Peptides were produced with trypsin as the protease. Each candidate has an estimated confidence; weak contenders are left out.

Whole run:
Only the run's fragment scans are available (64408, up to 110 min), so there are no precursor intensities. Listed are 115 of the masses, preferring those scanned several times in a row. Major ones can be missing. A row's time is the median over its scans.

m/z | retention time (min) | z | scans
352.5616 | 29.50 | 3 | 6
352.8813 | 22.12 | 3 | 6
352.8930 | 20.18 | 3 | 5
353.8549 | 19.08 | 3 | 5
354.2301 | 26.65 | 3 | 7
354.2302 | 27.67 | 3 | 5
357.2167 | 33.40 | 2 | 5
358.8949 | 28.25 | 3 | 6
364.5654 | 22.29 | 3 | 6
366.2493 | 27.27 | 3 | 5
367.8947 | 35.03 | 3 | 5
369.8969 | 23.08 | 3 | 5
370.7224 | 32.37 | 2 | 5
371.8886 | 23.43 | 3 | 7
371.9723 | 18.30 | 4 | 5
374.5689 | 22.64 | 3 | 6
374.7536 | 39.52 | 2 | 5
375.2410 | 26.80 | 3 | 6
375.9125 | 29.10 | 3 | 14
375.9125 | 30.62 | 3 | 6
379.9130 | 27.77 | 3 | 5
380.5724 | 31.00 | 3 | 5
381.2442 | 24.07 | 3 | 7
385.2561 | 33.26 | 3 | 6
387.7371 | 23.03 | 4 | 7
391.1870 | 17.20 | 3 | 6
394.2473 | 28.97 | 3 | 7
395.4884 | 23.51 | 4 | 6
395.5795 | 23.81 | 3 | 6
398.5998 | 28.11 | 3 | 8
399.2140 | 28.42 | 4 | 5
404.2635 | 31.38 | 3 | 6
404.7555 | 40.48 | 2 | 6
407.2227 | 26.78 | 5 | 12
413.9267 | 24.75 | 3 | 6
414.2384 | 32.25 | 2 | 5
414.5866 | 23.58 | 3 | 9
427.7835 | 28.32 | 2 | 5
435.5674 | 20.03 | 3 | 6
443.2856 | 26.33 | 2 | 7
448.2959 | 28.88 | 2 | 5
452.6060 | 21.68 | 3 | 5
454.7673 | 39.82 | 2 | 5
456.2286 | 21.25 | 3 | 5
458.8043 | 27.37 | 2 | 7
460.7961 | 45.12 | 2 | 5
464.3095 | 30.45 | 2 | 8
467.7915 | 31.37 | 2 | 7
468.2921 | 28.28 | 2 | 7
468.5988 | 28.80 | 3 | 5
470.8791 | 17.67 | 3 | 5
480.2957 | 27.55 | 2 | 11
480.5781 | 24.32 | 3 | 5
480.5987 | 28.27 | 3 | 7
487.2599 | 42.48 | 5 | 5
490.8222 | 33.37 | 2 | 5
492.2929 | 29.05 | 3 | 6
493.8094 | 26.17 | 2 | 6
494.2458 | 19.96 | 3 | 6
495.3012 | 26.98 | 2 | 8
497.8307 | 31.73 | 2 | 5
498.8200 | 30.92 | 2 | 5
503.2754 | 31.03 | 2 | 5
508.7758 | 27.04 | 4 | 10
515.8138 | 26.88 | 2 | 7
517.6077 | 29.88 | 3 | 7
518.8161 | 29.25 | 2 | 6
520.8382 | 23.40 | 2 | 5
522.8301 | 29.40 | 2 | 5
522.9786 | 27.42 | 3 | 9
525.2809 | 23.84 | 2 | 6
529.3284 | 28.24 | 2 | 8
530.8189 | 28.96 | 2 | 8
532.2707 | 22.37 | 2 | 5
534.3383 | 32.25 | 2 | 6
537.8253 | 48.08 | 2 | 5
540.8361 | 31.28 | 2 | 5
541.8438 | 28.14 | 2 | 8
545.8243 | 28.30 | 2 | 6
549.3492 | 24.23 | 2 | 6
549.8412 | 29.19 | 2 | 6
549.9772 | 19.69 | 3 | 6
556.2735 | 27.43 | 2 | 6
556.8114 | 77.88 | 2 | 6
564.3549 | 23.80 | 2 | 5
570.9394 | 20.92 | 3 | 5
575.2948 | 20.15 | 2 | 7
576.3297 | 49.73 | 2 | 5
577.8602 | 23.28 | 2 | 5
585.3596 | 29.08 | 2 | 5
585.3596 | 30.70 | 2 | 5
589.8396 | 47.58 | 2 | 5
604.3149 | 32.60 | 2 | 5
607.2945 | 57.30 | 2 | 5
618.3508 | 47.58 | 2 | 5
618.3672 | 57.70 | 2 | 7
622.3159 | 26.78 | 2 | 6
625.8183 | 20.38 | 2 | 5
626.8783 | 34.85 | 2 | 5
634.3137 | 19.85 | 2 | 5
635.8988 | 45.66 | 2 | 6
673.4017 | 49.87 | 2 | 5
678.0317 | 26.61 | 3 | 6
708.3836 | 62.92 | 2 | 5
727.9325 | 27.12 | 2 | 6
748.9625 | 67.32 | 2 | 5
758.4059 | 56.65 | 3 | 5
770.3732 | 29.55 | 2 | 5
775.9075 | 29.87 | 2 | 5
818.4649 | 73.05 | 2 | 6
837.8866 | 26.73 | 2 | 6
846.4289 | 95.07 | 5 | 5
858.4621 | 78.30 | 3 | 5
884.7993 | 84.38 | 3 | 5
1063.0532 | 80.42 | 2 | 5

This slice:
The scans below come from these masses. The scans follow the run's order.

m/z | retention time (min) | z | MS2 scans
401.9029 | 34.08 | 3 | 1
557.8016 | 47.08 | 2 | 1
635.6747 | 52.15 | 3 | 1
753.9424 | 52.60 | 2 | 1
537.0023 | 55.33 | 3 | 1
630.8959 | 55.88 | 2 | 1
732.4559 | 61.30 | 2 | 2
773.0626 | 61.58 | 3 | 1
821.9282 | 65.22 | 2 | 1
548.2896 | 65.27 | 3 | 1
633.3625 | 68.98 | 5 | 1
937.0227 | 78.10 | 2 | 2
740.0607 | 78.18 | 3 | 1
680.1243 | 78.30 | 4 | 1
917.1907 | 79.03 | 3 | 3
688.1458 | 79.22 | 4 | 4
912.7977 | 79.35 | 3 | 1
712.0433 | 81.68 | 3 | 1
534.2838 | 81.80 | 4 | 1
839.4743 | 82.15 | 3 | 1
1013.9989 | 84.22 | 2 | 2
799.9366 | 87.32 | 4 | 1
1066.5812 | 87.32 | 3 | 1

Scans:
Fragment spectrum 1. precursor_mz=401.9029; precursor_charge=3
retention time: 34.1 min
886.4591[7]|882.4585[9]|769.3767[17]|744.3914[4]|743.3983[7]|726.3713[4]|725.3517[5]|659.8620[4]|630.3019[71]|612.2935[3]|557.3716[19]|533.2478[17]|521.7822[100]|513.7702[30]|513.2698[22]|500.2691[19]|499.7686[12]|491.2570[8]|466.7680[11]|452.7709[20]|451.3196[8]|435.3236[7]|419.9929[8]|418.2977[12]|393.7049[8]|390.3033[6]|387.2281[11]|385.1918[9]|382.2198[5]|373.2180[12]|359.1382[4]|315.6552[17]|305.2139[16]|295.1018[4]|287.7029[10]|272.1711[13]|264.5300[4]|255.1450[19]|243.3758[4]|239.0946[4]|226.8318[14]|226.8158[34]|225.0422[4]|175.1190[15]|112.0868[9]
Putative peptide: [TMTpro]-LRPC[Carbamidomethyl]TPR
Reliability: high, 99%
Ions assigned: 112.09 [immonium R-NH3]; 175.12 [y1]; 255.15 [y2-NH3]; 272.17 [y2]; 287.70 [b2^2+]; 305.21 [cleaved tag]; 315.66 [y5^2+]; 359.14 [internal-PC[Carbamidomethyl]T]; 373.22 [y3]; 385.19 [y6-NH3^2+]; 390.30 [a1]; 393.70 [y6^2+]; 418.30 [b1]; 466.77 [b5^2+]; 533.25 [y4]; 557.37 [b2-NH3]; 612.29 [y5-H2O]; 630.30 [y5]; 769.38 [y6-NH3]

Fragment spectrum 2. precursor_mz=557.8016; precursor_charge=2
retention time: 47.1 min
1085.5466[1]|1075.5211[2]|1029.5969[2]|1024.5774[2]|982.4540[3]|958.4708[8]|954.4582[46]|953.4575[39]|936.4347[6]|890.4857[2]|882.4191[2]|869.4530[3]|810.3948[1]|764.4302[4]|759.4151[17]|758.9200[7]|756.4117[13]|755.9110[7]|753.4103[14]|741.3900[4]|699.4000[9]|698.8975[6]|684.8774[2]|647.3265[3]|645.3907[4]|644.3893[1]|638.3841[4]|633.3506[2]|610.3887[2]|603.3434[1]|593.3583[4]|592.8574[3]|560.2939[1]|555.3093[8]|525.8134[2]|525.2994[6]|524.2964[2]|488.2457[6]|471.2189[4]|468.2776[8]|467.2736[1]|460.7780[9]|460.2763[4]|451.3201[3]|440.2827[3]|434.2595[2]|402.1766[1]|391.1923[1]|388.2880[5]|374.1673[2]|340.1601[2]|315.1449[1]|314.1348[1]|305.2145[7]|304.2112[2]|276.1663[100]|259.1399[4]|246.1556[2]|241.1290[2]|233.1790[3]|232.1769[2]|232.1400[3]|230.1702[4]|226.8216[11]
Putative peptide: unidentified

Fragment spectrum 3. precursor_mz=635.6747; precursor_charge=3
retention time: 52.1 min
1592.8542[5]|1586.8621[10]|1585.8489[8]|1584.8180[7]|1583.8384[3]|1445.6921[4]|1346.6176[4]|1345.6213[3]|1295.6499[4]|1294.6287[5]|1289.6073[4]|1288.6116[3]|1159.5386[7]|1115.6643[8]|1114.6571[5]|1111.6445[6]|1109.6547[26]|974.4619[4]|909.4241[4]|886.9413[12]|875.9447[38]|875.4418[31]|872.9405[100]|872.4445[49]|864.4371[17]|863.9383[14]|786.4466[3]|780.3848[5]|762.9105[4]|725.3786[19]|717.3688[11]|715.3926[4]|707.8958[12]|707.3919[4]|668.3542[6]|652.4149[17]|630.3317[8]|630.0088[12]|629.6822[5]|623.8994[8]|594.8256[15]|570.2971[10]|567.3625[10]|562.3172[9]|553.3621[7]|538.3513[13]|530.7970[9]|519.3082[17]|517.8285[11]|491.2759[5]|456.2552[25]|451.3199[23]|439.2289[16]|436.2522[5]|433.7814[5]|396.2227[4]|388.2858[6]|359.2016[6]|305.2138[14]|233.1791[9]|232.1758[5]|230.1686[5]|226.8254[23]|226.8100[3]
Putative peptide: [TMTpro]-RVWGQEQFNPPSR
Reliability: high, 99%
Ions assigned: 305.21 [cleaved tag]; 359.20 [y3]; 439.23 [y4-NH3]; 456.26 [y4]; 530.80 [b6^2+]; 570.30 [y5]; 594.83 [b7^2+]; 668.35 [b8^2+]; 717.37 [y6]; 725.38 [b9^2+]; 786.45 [b4-NH3]; 974.46 [y8]; 1159.54 [y10]; 1345.62 [y11]; 1346.62 [y11 isotope]

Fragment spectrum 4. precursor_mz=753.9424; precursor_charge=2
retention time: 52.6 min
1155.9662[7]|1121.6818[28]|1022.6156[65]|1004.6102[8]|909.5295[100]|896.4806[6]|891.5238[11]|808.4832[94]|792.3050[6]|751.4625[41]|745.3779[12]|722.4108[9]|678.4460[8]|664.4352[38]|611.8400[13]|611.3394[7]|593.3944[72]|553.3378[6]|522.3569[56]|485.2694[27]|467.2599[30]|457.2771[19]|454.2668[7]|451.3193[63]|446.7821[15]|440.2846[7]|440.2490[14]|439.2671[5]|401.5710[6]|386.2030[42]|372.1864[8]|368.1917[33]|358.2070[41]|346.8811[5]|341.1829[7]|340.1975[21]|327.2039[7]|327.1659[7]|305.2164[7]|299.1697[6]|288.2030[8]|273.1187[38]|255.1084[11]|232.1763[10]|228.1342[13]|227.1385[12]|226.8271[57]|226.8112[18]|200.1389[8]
Putative peptide: SAGGIVLTGSAAAK[TMTpro]
Reliability: high, 99%
Ions assigned: 228.13 [internal-GGI]; 255.11 [b4-H2O]; 273.12 [b4]; 299.17 [internal-AGGI]; 305.22 [cleaved tag]; 327.20 [internal-GGIV]; 358.21 [a5]; 368.19 [b5-H2O]; 386.20 [b5]; 451.32 [y1]; 457.28 [a6]; 467.26 [b6-H2O]; 485.27 [b6]; 522.36 [y2]; 593.39 [y3]; 664.44 [y4]; 751.46 [y5]; 808.48 [y6]; 891.52 [y7-H2O]; 896.48 [b11-H2O]; 909.53 [y7]; 1004.61 [y8-H2O]; 1022.62 [y8]; 1121.68 [y9]

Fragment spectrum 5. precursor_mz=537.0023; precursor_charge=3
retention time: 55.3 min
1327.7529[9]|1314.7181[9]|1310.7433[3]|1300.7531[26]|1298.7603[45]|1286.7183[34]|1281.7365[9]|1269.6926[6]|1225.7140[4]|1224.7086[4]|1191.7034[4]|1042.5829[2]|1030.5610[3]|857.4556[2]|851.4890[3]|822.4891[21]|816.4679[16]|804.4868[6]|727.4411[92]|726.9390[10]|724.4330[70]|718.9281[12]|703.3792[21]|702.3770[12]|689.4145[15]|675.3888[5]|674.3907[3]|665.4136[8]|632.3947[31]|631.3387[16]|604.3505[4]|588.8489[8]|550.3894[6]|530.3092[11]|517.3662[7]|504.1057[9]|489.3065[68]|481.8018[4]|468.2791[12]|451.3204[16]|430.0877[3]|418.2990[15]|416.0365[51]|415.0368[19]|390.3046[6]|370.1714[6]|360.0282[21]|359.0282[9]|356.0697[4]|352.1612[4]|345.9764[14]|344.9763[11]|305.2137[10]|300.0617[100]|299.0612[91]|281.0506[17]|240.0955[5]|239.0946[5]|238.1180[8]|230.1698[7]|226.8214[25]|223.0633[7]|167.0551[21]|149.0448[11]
Putative peptide: [TMTpro]-IVDGVRDVK[TMTpro]
Reliability: high, 99%
Ions assigned: 305.21 [cleaved tag]; 390.30 [a1]; 418.30 [b1]; 451.32 [y1]; 489.31 [y6^2+]; 517.37 [b2]; 530.31 [b7^2+]; 550.39 [y2]; 632.39 [b3]; 665.41 [y3]; 689.41 [b4]; 804.49 [y4-NH3]; 1042.58 [b7-NH3]; 1191.70 [y8]

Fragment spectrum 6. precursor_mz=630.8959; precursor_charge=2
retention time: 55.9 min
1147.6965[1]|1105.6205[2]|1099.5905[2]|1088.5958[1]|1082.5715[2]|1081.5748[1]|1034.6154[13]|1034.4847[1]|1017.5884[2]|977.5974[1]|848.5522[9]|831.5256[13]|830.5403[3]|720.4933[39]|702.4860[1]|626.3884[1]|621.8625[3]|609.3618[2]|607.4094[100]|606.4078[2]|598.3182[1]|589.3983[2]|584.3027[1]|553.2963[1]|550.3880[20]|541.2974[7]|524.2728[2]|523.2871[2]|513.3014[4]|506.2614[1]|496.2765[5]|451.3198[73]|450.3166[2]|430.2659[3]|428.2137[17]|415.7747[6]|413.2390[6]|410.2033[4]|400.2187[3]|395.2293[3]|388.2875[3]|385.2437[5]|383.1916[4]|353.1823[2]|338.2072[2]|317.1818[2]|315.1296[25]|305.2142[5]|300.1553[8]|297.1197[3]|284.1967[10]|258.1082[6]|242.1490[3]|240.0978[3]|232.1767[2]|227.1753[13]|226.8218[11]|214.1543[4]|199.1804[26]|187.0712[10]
Putative peptide: IIGEQLGVK[TMTpro]
Reliability: high, 99%
Ions assigned: 187.07 [internal-GE]; 199.18 [a2]; 214.15 [internal-QL-CO]; 227.18 [b2]; 240.10 [internal-EQ-H2O]; 242.15 [internal-QL]; 258.11 [internal-EQ]; 284.20 [b3]; 297.12 [internal-GEQ-H2O]; 300.16 [internal-IGE]; 305.21 [cleaved tag]; 315.13 [internal-GEQ]; 385.24 [a4]; 395.23 [b4-H2O]; 413.24 [b4]; 428.21 [internal-IGEQ]; 451.32 [y1]; 513.30 [a5]; 523.29 [b5-H2O]; 524.27 [b5-NH3]; 541.30 [b5]; 550.39 [y2]; 589.40 [y3-H2O]; 607.41 [y3]; 702.49 [y4-H2O]; 720.49 [y4]; 831.53 [y5-NH3]; 848.55 [y5]; 977.60 [y6]; 1017.59 [y7-NH3]; 1034.62 [y7]; 1147.70 [y8]

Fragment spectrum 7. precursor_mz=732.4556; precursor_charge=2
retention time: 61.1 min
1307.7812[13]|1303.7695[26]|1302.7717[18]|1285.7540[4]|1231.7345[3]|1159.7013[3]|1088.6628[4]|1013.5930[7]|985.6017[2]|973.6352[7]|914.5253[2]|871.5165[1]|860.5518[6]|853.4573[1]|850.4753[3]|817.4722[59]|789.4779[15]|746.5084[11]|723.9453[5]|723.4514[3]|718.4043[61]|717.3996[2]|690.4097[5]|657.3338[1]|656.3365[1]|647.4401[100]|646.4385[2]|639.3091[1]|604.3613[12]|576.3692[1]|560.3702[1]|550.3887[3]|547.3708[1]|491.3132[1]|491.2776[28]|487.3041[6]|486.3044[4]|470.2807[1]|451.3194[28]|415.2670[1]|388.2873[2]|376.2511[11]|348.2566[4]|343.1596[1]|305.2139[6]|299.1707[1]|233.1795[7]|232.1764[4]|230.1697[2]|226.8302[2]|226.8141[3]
Putative peptide: [TMTpro]-ADLNVPVK[TMTpro]
Reliability: high, 99%
Ions assigned: 305.21 [cleaved tag]; 343.16 [internal-DLN]; 348.26 [a1]; 376.25 [b1]; 451.32 [y1]; 491.28 [b2]; 550.39 [y2]; 576.37 [a3]; 604.36 [b3]; 647.44 [y3]; 690.41 [a4]; 718.40 [b4]; 723.45 [prec-H2O^2+]; 723.95 [prec-NH3^2+]; 746.51 [y4]; 789.48 [a5]; 817.47 [b5]; 860.55 [y5]; 914.53 [b6]; 973.64 [y6]; 985.60 [a7]; 1013.59 [b7]; 1088.66 [y7]

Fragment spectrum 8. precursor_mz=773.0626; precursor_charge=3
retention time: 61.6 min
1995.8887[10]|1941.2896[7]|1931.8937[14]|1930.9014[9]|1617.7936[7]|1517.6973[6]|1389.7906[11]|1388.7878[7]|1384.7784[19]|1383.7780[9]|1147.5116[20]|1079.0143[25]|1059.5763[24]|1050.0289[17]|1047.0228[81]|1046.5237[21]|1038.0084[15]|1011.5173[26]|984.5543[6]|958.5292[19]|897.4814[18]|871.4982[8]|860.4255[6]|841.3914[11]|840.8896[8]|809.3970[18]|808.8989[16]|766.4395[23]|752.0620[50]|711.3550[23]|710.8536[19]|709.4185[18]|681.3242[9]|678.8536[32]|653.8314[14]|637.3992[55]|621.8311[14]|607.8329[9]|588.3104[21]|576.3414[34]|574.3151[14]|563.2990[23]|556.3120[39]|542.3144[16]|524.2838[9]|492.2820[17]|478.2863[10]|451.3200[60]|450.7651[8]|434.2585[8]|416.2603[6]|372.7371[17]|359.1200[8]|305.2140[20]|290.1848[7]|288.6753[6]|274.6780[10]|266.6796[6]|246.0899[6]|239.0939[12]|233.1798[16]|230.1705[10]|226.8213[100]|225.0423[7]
Putative peptide: [TMTpro]-RDPVAGM[Oxidation]QMNMEWK[TMTpro]
Reliability: high, 99%
Ions assigned: 288.68 [b2^2+]; 305.21 [cleaved tag]; 450.77 [b6^2+]; 451.32 [y1]; 524.28 [b7^2+]; 576.34 [b2]; 588.31 [b8^2+]; 637.40 [y2]; 653.83 [b9^2+]; 710.85 [b10^2+]; 711.36 [b10^2+ isotope]; 766.44 [y3]; 840.89 [b12^2+]; 841.39 [b12^2+ isotope]; 897.48 [y4]; 1011.52 [y5]
Probable second peptide in the scan: [TMTpro]-EEPEAGDDITSQEVVLGAR [z=3] - 416.26 [y4]; 563.30 [b2]; 860.43 [b5]; 871.50 [y8]; 958.53 [y9]; 1059.58 [y10]; 1147.51 [b8]

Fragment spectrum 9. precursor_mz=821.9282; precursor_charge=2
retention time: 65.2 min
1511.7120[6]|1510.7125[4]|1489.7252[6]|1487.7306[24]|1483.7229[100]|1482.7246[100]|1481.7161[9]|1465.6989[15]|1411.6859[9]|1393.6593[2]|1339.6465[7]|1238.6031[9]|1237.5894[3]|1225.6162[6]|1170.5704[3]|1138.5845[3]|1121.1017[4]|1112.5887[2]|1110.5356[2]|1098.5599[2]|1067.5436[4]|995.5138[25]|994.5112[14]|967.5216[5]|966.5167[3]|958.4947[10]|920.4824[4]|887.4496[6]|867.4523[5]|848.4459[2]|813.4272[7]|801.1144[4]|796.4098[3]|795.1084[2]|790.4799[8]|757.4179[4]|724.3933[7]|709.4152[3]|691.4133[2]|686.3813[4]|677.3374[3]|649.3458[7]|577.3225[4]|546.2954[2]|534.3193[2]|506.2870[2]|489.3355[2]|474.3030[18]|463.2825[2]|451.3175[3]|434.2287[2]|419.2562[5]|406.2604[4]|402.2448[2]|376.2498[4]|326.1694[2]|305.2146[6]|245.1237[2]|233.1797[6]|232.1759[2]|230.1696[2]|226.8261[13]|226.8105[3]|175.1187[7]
Putative peptide: [TMTpro]-TGADFAVMSGGGIR
Reliability: fairly high, 90%
Ions assigned: 175.12 [y1]; 305.21 [cleaved tag]; 402.24 [y4]; 406.26 [b1]; 463.28 [b2]; 534.32 [b3]; 546.30 [y6]; 649.35 [b4]; 677.34 [y7]; 796.41 [b5]; 867.45 [b6]; 966.52 [b7]; 994.51 [y10]; 1237.59 [y13]

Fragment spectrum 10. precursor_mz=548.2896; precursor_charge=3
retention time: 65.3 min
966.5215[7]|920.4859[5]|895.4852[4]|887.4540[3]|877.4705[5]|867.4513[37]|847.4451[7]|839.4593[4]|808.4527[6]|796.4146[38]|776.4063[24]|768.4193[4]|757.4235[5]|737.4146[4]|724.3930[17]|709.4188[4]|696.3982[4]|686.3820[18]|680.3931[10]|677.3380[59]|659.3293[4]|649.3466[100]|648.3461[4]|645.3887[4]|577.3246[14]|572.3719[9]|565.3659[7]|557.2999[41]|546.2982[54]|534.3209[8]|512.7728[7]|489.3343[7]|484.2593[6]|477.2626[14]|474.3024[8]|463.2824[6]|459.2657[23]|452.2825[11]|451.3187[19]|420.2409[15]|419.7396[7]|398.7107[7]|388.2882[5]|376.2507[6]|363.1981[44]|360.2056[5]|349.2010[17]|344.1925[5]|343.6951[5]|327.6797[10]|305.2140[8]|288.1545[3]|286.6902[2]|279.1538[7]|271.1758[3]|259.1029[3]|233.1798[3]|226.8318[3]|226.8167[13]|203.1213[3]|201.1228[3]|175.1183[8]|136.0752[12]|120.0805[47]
Same neutral mass as scan 9, in a different charge state and at about the same time. The peaks in common include scan 9's b3, b4, b5, b6, b7, y1, y6 and y7.
Putative peptide: [TMTpro]-TGADFAVMSGGGIR
Reliability: high, 99%
Ions assigned: 120.08 [immonium F]; 175.12 [y1]; 259.10 [internal-SGGG]; 271.18 [y2-NH3]; 305.21 [cleaved tag]; 459.27 [y5]; 463.28 [b2]; 534.32 [b3]; 546.30 [y6]; 649.35 [b4]; 659.33 [y7-H2O]; 677.34 [y7]; 768.42 [a5]; 776.41 [y8]; 796.41 [b5]; 839.46 [a6]; 847.45 [y9]; 867.45 [b6]; 966.52 [b7]

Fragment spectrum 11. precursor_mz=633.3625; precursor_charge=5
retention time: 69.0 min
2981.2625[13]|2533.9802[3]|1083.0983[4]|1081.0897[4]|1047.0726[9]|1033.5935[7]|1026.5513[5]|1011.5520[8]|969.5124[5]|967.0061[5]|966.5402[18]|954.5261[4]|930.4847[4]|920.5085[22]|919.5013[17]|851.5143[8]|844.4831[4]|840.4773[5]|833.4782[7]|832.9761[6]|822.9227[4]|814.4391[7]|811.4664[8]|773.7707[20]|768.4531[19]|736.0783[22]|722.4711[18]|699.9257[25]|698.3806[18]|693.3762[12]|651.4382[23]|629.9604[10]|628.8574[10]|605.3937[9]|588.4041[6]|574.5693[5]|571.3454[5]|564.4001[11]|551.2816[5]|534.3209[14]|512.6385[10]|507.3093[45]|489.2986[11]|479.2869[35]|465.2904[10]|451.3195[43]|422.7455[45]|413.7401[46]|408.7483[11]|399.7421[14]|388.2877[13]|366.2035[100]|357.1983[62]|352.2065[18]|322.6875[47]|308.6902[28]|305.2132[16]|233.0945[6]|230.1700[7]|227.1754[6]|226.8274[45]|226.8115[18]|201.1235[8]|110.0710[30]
Putative peptide: [TMTpro]-TTHSLLIADELEHK[TMTpro]DEASLK[TMTpro]
Reliability: high, 99%
Ions assigned: 110.07 [immonium H]; 201.12 [internal-SL]; 227.18 [internal-LL]; 305.21 [cleaved tag]; 322.69 [b3^2+]; 357.20 [b4-H2O^2+]; 366.20 [b4^2+]; 413.74 [b5-H2O^2+]; 422.75 [b5^2+]; 451.32 [y1]; 479.29 [b6^2+]; 489.30 [b2-H2O]; 507.31 [b2]; 512.64 [y8^3+]; 564.40 [y2]; 571.35 [b8^2+]; 628.86 [b9^2+]; 629.96 [prec-NH3^5+]; 651.44 [y3]; 693.38 [b10^2+]; 698.38 [y13^3+]; 699.93 [y7^2+]; 722.47 [y4]; 736.08 [y14^3+]; 768.45 [y8^2+]; 773.77 [y15^3+]; 811.47 [y16^3+]; 814.44 [b12^2+]; 832.98 [y9^2+]; 833.48 [y9^2+ isotope]; 840.48 [y17^3+]; 844.48 [b5]; 851.51 [y5]; 966.54 [y6]; 1011.55 [y12^2+]; 1047.07 [y13^2+]

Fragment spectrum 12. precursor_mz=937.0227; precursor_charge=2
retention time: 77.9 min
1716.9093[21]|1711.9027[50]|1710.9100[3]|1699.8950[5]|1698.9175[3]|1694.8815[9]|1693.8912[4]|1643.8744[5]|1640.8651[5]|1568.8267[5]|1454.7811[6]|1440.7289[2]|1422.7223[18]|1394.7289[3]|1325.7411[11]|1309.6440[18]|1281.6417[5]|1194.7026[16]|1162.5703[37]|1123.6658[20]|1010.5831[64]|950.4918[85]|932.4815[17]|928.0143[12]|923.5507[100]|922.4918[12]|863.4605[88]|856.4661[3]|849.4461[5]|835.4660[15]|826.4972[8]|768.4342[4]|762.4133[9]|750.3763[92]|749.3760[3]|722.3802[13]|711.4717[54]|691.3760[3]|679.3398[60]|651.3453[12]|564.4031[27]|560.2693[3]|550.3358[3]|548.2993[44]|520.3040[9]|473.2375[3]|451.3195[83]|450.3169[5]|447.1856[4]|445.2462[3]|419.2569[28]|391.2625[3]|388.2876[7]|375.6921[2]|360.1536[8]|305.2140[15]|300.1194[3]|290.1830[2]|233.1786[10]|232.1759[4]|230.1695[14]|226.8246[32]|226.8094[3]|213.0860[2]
Putative peptide: [TMTpro]-NEMALSPDFIK[TMTpro]
Reliability: high, 99%
Ions assigned: 213.09 [internal-PD]; 300.12 [internal-SPD]; 305.21 [cleaved tag]; 360.15 [internal-PDF]; 391.26 [a1]; 419.26 [b1]; 447.19 [internal-SPDF]; 451.32 [y1]; 473.24 [internal-PDFI]; 520.30 [a2]; 548.30 [b2]; 564.40 [y2]; 651.35 [a3]; 679.34 [b3]; 711.47 [y3]; 722.38 [a4]; 750.38 [b4]; 826.50 [y4]; 835.47 [a5]; 863.46 [b5]; 922.49 [a6]; 923.55 [y5]; 928.01 [prec-H2O^2+]; 932.48 [b6-H2O]; 950.49 [b6]; 1010.58 [y6]; 1123.67 [y7]; 1162.57 [b8]; 1194.70 [y8]; 1281.64 [a9]; 1309.64 [b9]; 1325.74 [y9]; 1394.73 [a10]; 1422.72 [b10]; 1454.78 [y10]

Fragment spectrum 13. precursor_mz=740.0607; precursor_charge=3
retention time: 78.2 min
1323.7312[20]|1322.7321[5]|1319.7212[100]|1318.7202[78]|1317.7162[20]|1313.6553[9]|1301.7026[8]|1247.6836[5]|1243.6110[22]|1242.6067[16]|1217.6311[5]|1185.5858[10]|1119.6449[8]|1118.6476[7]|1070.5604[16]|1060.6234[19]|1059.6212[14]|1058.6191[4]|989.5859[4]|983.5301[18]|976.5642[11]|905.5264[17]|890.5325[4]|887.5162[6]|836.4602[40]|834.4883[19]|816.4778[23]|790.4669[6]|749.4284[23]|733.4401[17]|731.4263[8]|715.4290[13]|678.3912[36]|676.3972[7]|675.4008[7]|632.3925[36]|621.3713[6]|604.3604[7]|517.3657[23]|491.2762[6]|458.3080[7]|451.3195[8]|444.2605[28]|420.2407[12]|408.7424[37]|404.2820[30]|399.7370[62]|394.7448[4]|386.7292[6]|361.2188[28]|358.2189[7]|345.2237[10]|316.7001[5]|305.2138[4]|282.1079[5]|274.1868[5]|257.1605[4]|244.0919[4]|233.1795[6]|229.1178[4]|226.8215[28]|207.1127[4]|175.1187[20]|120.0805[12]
Putative peptide: [TMTpro]-VIDTTAAGDSFSAGYLAVR
Reliability: high, 99%
Ions assigned: 120.08 [immonium F]; 175.12 [y1]; 229.12 [internal-ID]; 244.09 [internal-AGD]; 257.16 [y2-NH3]; 274.19 [y2]; 305.21 [cleaved tag]; 345.22 [y3]; 404.28 [b1]; 458.31 [y4]; 517.37 [b2]; 621.37 [y5]; 632.39 [b3]; 678.39 [y6]; 715.43 [b4-H2O]; 733.44 [b4]; 749.43 [y7]; 816.48 [b5-H2O]; 834.49 [b5]; 836.46 [y8]; 887.52 [b6-H2O]; 905.53 [b6]; 976.56 [b7]; 983.53 [y9]; 1070.56 [y10]; 1185.59 [y11]; 1217.63 [b10-H2O]; 1242.61 [y12]; 1243.61 [y12 isotope]; 1313.66 [y13]
Probable second peptide in the scan: [TMTpro]-DALALTLDSVR [z=2] - 361.22 [y3]; 491.28 [b2]; 604.36 [b3]; 675.40 [b4]; 1058.62 [y10]

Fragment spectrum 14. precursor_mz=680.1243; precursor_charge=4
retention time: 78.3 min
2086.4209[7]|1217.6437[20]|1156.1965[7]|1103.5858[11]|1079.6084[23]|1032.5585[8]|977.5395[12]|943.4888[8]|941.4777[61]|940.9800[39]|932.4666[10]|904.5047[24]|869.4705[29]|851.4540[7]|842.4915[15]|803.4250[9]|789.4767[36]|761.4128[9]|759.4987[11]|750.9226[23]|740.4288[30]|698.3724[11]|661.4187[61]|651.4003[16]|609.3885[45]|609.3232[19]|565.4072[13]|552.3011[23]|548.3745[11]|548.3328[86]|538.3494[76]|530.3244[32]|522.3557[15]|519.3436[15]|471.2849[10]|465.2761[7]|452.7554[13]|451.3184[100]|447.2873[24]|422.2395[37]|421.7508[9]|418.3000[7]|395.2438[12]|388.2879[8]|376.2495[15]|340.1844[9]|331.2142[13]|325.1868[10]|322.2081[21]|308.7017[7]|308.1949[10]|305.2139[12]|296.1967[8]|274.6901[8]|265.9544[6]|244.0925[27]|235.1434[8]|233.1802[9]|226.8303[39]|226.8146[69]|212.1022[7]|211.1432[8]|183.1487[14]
Putative peptide: [TMTpro]-AATLQDQAGGPPLNPIEMASK[TMTpro]
Reliability: high, 99%
Ions assigned: 183.15 [internal-PL-CO]; 211.14 [internal-PL]; 212.10 [internal-NP]; 244.09 [internal-QD]; 296.20 [y3-H2O^2+]; 305.21 [cleaved tag]; 308.19 [internal-PPL]; 325.19 [internal-PLN]; 340.18 [internal-PIE]; 376.25 [b1]; 422.24 [internal-PPLN]; 447.29 [b2]; 451.32 [y1]; 530.32 [b3-H2O]; 538.35 [y2]; 548.33 [b3]; 609.39 [y3]; 661.42 [b4]; 740.43 [y4]; 750.92 [y11^2+]; 789.48 [b5]; 851.45 [y5-H2O]; 869.47 [y5]; 904.50 [b6]; 1032.56 [b7]; 1079.61 [y7]; 1103.59 [b8]; 1217.64 [b10]

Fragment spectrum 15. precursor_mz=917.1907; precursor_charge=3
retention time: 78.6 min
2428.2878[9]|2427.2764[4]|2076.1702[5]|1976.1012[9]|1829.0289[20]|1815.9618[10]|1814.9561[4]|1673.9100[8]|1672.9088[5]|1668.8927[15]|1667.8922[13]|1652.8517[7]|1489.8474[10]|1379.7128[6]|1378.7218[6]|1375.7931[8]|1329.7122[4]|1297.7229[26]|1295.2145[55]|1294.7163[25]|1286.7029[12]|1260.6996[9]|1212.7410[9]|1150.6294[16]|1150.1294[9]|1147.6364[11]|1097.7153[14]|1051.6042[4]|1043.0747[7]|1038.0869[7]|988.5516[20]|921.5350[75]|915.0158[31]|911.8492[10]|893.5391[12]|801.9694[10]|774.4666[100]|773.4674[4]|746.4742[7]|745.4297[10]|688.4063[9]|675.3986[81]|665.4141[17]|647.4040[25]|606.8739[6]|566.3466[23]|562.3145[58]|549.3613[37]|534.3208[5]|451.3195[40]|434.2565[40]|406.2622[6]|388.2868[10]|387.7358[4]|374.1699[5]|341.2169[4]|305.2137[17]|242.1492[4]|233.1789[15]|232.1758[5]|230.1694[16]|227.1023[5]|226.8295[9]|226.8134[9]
Putative peptide: [TMTpro]-EQIVFPEINYDK[TMTpro]VDK[TMTpro]
Reliability: high, 99%
Ions assigned: 227.10 [internal-PE]; 242.15 [internal-QI]; 305.21 [cleaved tag]; 341.22 [internal-QIV]; 374.17 [internal-FPE]; 406.26 [a1]; 434.26 [b1]; 451.32 [y1]; 534.32 [a2]; 549.36 [y4^2+]; 562.31 [b2]; 566.35 [y2]; 606.87 [y5^2+]; 647.40 [a3]; 665.41 [y3]; 675.40 [b3]; 688.41 [y6^2+]; 745.43 [y7^2+]; 746.47 [a4]; 774.47 [b4]; 801.97 [y8^2+]; 893.54 [a5]; 915.02 [y10^2+]; 921.54 [b5]; 988.55 [y11^2+]; 1038.09 [y12^2+]; 1043.07 [b12^2+]; 1097.72 [y4]; 1147.64 [b7]; 1150.13 [b14^2+]; 1150.63 [b14^2+ isotope]; 1212.74 [y5]; 1375.79 [y6]; 1489.85 [y7]; 1652.85 [b11]; 1829.03 [y10]; 1976.10 [y11]

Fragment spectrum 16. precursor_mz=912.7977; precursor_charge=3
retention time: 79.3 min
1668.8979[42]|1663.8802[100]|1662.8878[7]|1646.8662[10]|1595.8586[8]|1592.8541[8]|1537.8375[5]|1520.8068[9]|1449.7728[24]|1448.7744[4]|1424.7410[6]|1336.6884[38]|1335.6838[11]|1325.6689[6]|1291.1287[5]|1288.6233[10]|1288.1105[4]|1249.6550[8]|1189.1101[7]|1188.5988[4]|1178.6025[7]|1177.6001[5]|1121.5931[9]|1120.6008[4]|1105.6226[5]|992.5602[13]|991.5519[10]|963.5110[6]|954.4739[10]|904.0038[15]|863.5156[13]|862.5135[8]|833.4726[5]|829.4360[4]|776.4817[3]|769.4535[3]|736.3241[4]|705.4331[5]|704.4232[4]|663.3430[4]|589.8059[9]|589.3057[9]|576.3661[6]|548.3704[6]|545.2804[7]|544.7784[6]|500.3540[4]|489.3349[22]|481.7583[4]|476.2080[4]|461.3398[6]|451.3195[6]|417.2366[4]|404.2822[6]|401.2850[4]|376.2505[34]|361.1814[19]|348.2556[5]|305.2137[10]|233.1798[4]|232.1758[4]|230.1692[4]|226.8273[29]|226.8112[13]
Putative peptide: [TMTpro]-VFYDGSLGSETALLSRPYN[Deamidated]GER
Reliability: low, 60%
Competing matches: something unlisted (low, 40%)
Ions assigned: 305.21 [cleaved tag]; 361.18 [y3]; 404.28 [b1]; 476.21 [y4]; 736.32 [y6]; 829.44 [b4]; 954.47 [y18^2+]; 1188.60 [b19^2+]; 1189.11 [b19^2+ isotope]

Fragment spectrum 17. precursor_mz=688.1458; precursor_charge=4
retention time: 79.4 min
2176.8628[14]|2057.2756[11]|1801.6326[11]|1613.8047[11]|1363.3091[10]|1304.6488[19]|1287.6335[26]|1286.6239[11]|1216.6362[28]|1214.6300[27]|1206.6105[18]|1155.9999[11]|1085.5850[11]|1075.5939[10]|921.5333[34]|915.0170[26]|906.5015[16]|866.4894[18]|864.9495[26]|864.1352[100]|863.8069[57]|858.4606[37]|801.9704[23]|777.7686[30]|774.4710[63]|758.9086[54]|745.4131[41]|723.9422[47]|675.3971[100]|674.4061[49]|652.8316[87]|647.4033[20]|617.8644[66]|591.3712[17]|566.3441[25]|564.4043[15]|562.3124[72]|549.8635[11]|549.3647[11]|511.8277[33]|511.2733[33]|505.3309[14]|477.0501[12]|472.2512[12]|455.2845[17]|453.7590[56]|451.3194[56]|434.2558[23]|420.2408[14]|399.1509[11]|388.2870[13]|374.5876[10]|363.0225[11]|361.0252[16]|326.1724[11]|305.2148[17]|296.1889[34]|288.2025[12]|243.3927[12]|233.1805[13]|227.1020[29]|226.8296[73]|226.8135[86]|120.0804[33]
The same neutral mass as scan 15, in a different charge state. Shared peaks include that scan's b3, b4, b5, y1, y2, y4^2+, y8^2+ and y10^2+.
Putative peptide: [TMTpro]-EQIVFPEINYDK[TMTpro]VDK[TMTpro]
Reliability: high, 99%
Ions assigned: 120.08 [immonium F]; 305.21 [cleaved tag]; 434.26 [b1]; 451.32 [y1]; 549.36 [y4^2+]; 549.86 [y4^2+ isotope]; 562.31 [b2]; 566.34 [y2]; 647.40 [a3]; 675.40 [b3]; 774.47 [b4]; 801.97 [y8^2+]; 866.49 [y9^2+]; 906.50 [y10-NH3^2+]; 915.02 [y10^2+]; 921.53 [b5]

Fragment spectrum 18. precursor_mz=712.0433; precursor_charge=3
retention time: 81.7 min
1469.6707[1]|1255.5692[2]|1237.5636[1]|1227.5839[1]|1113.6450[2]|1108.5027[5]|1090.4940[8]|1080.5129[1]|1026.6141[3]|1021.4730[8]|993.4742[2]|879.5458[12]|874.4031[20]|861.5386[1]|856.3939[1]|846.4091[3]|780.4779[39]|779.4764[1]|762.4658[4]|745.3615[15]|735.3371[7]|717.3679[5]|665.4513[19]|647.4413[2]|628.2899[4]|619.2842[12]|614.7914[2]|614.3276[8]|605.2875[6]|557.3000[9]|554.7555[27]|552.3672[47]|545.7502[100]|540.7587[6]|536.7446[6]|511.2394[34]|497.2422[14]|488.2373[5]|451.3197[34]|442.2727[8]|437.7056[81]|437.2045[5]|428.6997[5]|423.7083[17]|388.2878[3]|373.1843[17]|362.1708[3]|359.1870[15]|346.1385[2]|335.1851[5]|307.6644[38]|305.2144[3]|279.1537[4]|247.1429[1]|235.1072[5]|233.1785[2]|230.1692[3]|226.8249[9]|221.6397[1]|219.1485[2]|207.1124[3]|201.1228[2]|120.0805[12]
Putative peptide: [TMTpro]-HDGMEFSFVDLTK[TMTpro]
Reliability: high, 99%
Ions assigned: 120.08 [immonium F]; 207.11 [internal-FS-CO]; 219.15 [internal-FV-CO]; 221.64 [b1^2+]; 235.11 [internal-FS]; 247.14 [internal-FV]; 279.15 [b2^2+]; 305.21 [cleaved tag]; 307.66 [b3^2+]; 362.17 [internal-FVD]; 373.18 [b4^2+]; 428.70 [b5-H2O^2+]; 437.71 [b5^2+]; 442.27 [b1]; 451.32 [y1]; 511.24 [b6^2+]; 545.75 [b7-H2O^2+]; 552.37 [y2]; 554.76 [b7^2+]; 557.30 [b2]; 619.28 [b8-H2O^2+]; 628.29 [b8^2+]; 647.44 [y3-H2O]; 665.45 [y3]; 717.37 [a4]; 735.34 [b10^2+]; 745.36 [b4]; 762.47 [y4-H2O]; 780.48 [y4]; 846.41 [a5]; 856.39 [b5-H2O]; 861.54 [y5-H2O]; 874.40 [b5]; 879.55 [y5]; 993.47 [a6]; 1021.47 [b6]; 1026.61 [y6]; 1080.51 [a7]; 1090.49 [b7-H2O]; 1108.50 [b7]; 1113.65 [y7]; 1227.58 [a8]; 1237.56 [b8-H2O]; 1255.57 [b8]; 1469.67 [b10]

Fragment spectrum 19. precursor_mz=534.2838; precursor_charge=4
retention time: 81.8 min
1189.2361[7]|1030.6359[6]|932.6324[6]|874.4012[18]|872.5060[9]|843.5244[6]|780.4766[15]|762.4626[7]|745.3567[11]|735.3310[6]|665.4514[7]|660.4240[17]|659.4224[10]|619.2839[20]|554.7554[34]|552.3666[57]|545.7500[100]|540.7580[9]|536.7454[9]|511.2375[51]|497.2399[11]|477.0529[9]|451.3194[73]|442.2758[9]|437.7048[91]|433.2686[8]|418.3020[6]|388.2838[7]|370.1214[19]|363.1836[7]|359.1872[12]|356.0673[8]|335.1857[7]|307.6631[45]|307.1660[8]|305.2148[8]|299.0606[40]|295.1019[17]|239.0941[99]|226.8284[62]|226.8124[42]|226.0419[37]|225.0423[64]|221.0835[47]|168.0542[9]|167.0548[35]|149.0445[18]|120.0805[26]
Same neutral mass as scan 18, at another charge and at about the same time. The peaks in common include scan 18's b5^2+, b6^2+, b7^2+, b10^2+, y1, y2, y3 and y4.
Putative peptide: [TMTpro]-HDGMEFSFVDLTK[TMTpro]
Reliability: high, 99%
Ions assigned: 120.08 [immonium F]; 305.21 [cleaved tag]; 307.66 [b3^2+]; 437.70 [b5^2+]; 442.28 [b1]; 451.32 [y1]; 511.24 [b6^2+]; 545.75 [b7-H2O^2+]; 552.37 [y2]; 554.76 [b7^2+]; 619.28 [b8-H2O^2+]; 665.45 [y3]; 735.33 [b10^2+]; 745.36 [b4]; 762.46 [y4-H2O]; 780.48 [y4]; 874.40 [b5]

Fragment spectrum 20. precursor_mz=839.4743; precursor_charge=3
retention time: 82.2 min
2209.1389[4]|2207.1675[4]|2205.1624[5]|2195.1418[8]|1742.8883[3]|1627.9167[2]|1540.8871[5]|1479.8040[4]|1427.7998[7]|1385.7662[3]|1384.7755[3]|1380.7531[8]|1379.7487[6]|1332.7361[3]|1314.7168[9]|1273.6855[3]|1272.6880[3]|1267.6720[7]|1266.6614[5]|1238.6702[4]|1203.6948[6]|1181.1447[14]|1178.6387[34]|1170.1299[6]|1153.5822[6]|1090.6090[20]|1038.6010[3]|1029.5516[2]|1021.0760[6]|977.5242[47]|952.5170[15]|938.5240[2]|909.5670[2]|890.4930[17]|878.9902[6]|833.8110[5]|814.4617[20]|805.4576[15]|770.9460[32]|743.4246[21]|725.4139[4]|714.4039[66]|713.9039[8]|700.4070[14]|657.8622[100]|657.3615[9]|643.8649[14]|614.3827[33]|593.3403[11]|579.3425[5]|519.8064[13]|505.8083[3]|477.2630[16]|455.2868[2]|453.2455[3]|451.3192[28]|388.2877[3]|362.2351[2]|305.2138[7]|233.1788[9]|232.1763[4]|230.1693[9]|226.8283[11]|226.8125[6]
Putative peptide: no confident match

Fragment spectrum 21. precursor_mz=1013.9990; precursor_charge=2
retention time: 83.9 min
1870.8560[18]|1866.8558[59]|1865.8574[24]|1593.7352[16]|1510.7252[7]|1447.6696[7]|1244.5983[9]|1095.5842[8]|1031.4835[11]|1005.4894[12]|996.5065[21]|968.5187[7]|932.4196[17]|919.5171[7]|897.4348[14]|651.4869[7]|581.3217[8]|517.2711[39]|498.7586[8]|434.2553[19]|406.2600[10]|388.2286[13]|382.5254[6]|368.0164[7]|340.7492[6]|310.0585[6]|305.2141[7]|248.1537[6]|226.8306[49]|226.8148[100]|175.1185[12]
Putative peptide: [TMTpro]-EFW[Oxidation]NVVNWDEAAAR
Reliability: fairly high, 90%
Ions assigned: 175.12 [y1]; 305.21 [cleaved tag]; 388.23 [y4]; 406.26 [a1]; 434.26 [b1]; 517.27 [y5]; 581.32 [b2]; 897.43 [b4]; 932.42 [y8]; 968.52 [a5]; 996.51 [b5]; 1005.49 [prec-NH3^2+]; 1031.48 [y9]; 1095.58 [b6]; 1244.60 [y11]; 1510.73 [b9]; 1593.74 [y13]

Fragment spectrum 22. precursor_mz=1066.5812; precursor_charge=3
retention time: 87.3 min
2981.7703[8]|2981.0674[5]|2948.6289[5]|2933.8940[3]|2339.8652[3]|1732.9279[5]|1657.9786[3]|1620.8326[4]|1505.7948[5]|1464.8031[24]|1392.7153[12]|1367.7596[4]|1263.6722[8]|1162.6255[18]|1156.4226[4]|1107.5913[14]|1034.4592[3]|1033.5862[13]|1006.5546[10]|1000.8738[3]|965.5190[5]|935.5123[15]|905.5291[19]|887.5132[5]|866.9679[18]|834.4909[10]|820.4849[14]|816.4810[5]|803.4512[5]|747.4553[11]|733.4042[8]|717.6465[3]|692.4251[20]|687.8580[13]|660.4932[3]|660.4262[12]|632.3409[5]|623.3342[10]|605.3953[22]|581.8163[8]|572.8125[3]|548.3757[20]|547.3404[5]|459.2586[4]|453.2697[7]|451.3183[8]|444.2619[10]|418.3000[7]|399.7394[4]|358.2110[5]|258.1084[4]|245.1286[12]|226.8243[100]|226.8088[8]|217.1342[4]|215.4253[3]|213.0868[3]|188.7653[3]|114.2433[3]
Putative peptide: [TMTpro]-IELSSAQETEINLPFITADQSGPK[TMTpro] selected as M+1
Reliability: high, 99%
Ions assigned: 217.13 [internal-PF-CO]; 245.13 [internal-PF]; 258.11 [internal-QE]; 358.21 [internal-LPF]; 418.30 [b1]; 451.32 [y1]; 459.26 [y6-H2O^2+]; 547.34 [b2]; 548.38 [y2]; 605.40 [y3]; 660.43 [b3]; 692.43 [y4]; 747.46 [b4]; 803.45 [y5-NH3]; 816.48 [b5-H2O]; 820.48 [y5]; 834.49 [b5]; 887.51 [b6-H2O]; 905.53 [b6]; 935.51 [y6]; 1006.55 [y7]; 1033.59 [b7]; 1107.59 [y8]; 1162.63 [b8]; 1263.67 [b9]; 1367.76 [y10]; 1392.72 [b10]; 1464.80 [y11]; 1505.79 [b11]; 1732.93 [b13]

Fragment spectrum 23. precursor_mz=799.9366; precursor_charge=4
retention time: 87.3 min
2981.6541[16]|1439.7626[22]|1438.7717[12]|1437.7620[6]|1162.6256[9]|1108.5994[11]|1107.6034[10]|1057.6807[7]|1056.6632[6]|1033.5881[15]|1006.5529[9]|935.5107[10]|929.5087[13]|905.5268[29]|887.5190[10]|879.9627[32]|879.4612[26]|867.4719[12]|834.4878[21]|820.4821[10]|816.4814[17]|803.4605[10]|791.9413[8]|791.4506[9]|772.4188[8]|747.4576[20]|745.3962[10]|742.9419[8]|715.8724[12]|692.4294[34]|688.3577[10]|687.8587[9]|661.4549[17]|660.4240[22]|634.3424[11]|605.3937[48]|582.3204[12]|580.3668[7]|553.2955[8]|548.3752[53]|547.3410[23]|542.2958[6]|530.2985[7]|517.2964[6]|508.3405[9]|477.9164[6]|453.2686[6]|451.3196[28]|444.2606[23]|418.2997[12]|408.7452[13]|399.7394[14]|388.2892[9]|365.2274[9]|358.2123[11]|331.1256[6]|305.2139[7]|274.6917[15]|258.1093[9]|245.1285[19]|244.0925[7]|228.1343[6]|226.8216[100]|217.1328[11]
Putative peptide: [TMTpro]-IELSSAQETEINLPFITADQSGPK[TMTpro]
Reliability: high, 99%
Ions assigned: 217.13 [internal-PF-CO]; 228.13 [internal-IN]; 244.09 [internal-DQ]; 245.13 [internal-PF]; 258.11 [internal-QE]; 274.69 [y2^2+]; 305.21 [cleaved tag]; 331.13 [internal-DQS]; 358.21 [internal-LPF]; 418.30 [b1]; 451.32 [y1]; 530.30 [internal-PFITA]; 547.34 [b2]; 548.38 [y2]; 605.39 [y3]; 660.42 [b3]; 692.43 [y4]; 747.46 [b4]; 803.46 [y5-NH3]; 816.48 [b5-H2O]; 820.48 [y5]; 834.49 [b5]; 887.52 [b6-H2O]; 905.53 [b6]; 935.51 [y6]; 1006.55 [y7]; 1033.59 [b7]; 1107.60 [y8]; 1108.60 [y8 isotope]; 1162.63 [b8]

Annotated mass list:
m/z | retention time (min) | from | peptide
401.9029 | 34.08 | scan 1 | [TMTpro]-LRPC[Carbamidomethyl]TPR
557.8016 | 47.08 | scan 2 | unassigned
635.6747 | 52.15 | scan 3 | [TMTpro]-RVWGQEQFNPPSR
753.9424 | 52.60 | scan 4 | SAGGIVLTGSAAAK[TMTpro]
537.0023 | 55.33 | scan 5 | [TMTpro]-IVDGVRDVK[TMTpro]
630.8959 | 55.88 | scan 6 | IIGEQLGVK[TMTpro]
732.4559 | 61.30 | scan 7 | [TMTpro]-ADLNVPVK[TMTpro]
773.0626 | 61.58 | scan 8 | [TMTpro]-RDPVAGM[Oxidation]QMNMEWK[TMTpro]
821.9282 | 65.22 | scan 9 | [TMTpro]-TGADFAVMSGGGIR
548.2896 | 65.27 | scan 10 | [TMTpro]-TGADFAVMSGGGIR
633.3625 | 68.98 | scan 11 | [TMTpro]-TTHSLLIADELEHK[TMTpro]DEASLK[TMTpro]
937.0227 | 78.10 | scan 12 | [TMTpro]-NEMALSPDFIK[TMTpro]
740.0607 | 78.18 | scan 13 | [TMTpro]-VIDTTAAGDSFSAGYLAVR
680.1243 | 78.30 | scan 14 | [TMTpro]-AATLQDQAGGPPLNPIEMASK[TMTpro]
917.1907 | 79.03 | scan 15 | [TMTpro]-EQIVFPEINYDK[TMTpro]VDK[TMTpro]
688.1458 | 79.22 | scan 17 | [TMTpro]-EQIVFPEINYDK[TMTpro]VDK[TMTpro]
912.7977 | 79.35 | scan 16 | [TMTpro]-VFYDGSLGSETALLSRPYN[Deamidated]GER (uncertain)
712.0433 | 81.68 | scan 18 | [TMTpro]-HDGMEFSFVDLTK[TMTpro]
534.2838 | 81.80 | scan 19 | [TMTpro]-HDGMEFSFVDLTK[TMTpro]
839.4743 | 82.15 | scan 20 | unassigned
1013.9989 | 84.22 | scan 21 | [TMTpro]-EFW[Oxidation]NVVNWDEAAAR
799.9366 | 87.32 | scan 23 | [TMTpro]-IELSSAQETEINLPFITADQSGPK[TMTpro]
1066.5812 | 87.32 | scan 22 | [TMTpro]-IELSSAQETEINLPFITADQSGPK[TMTpro] selected as M+1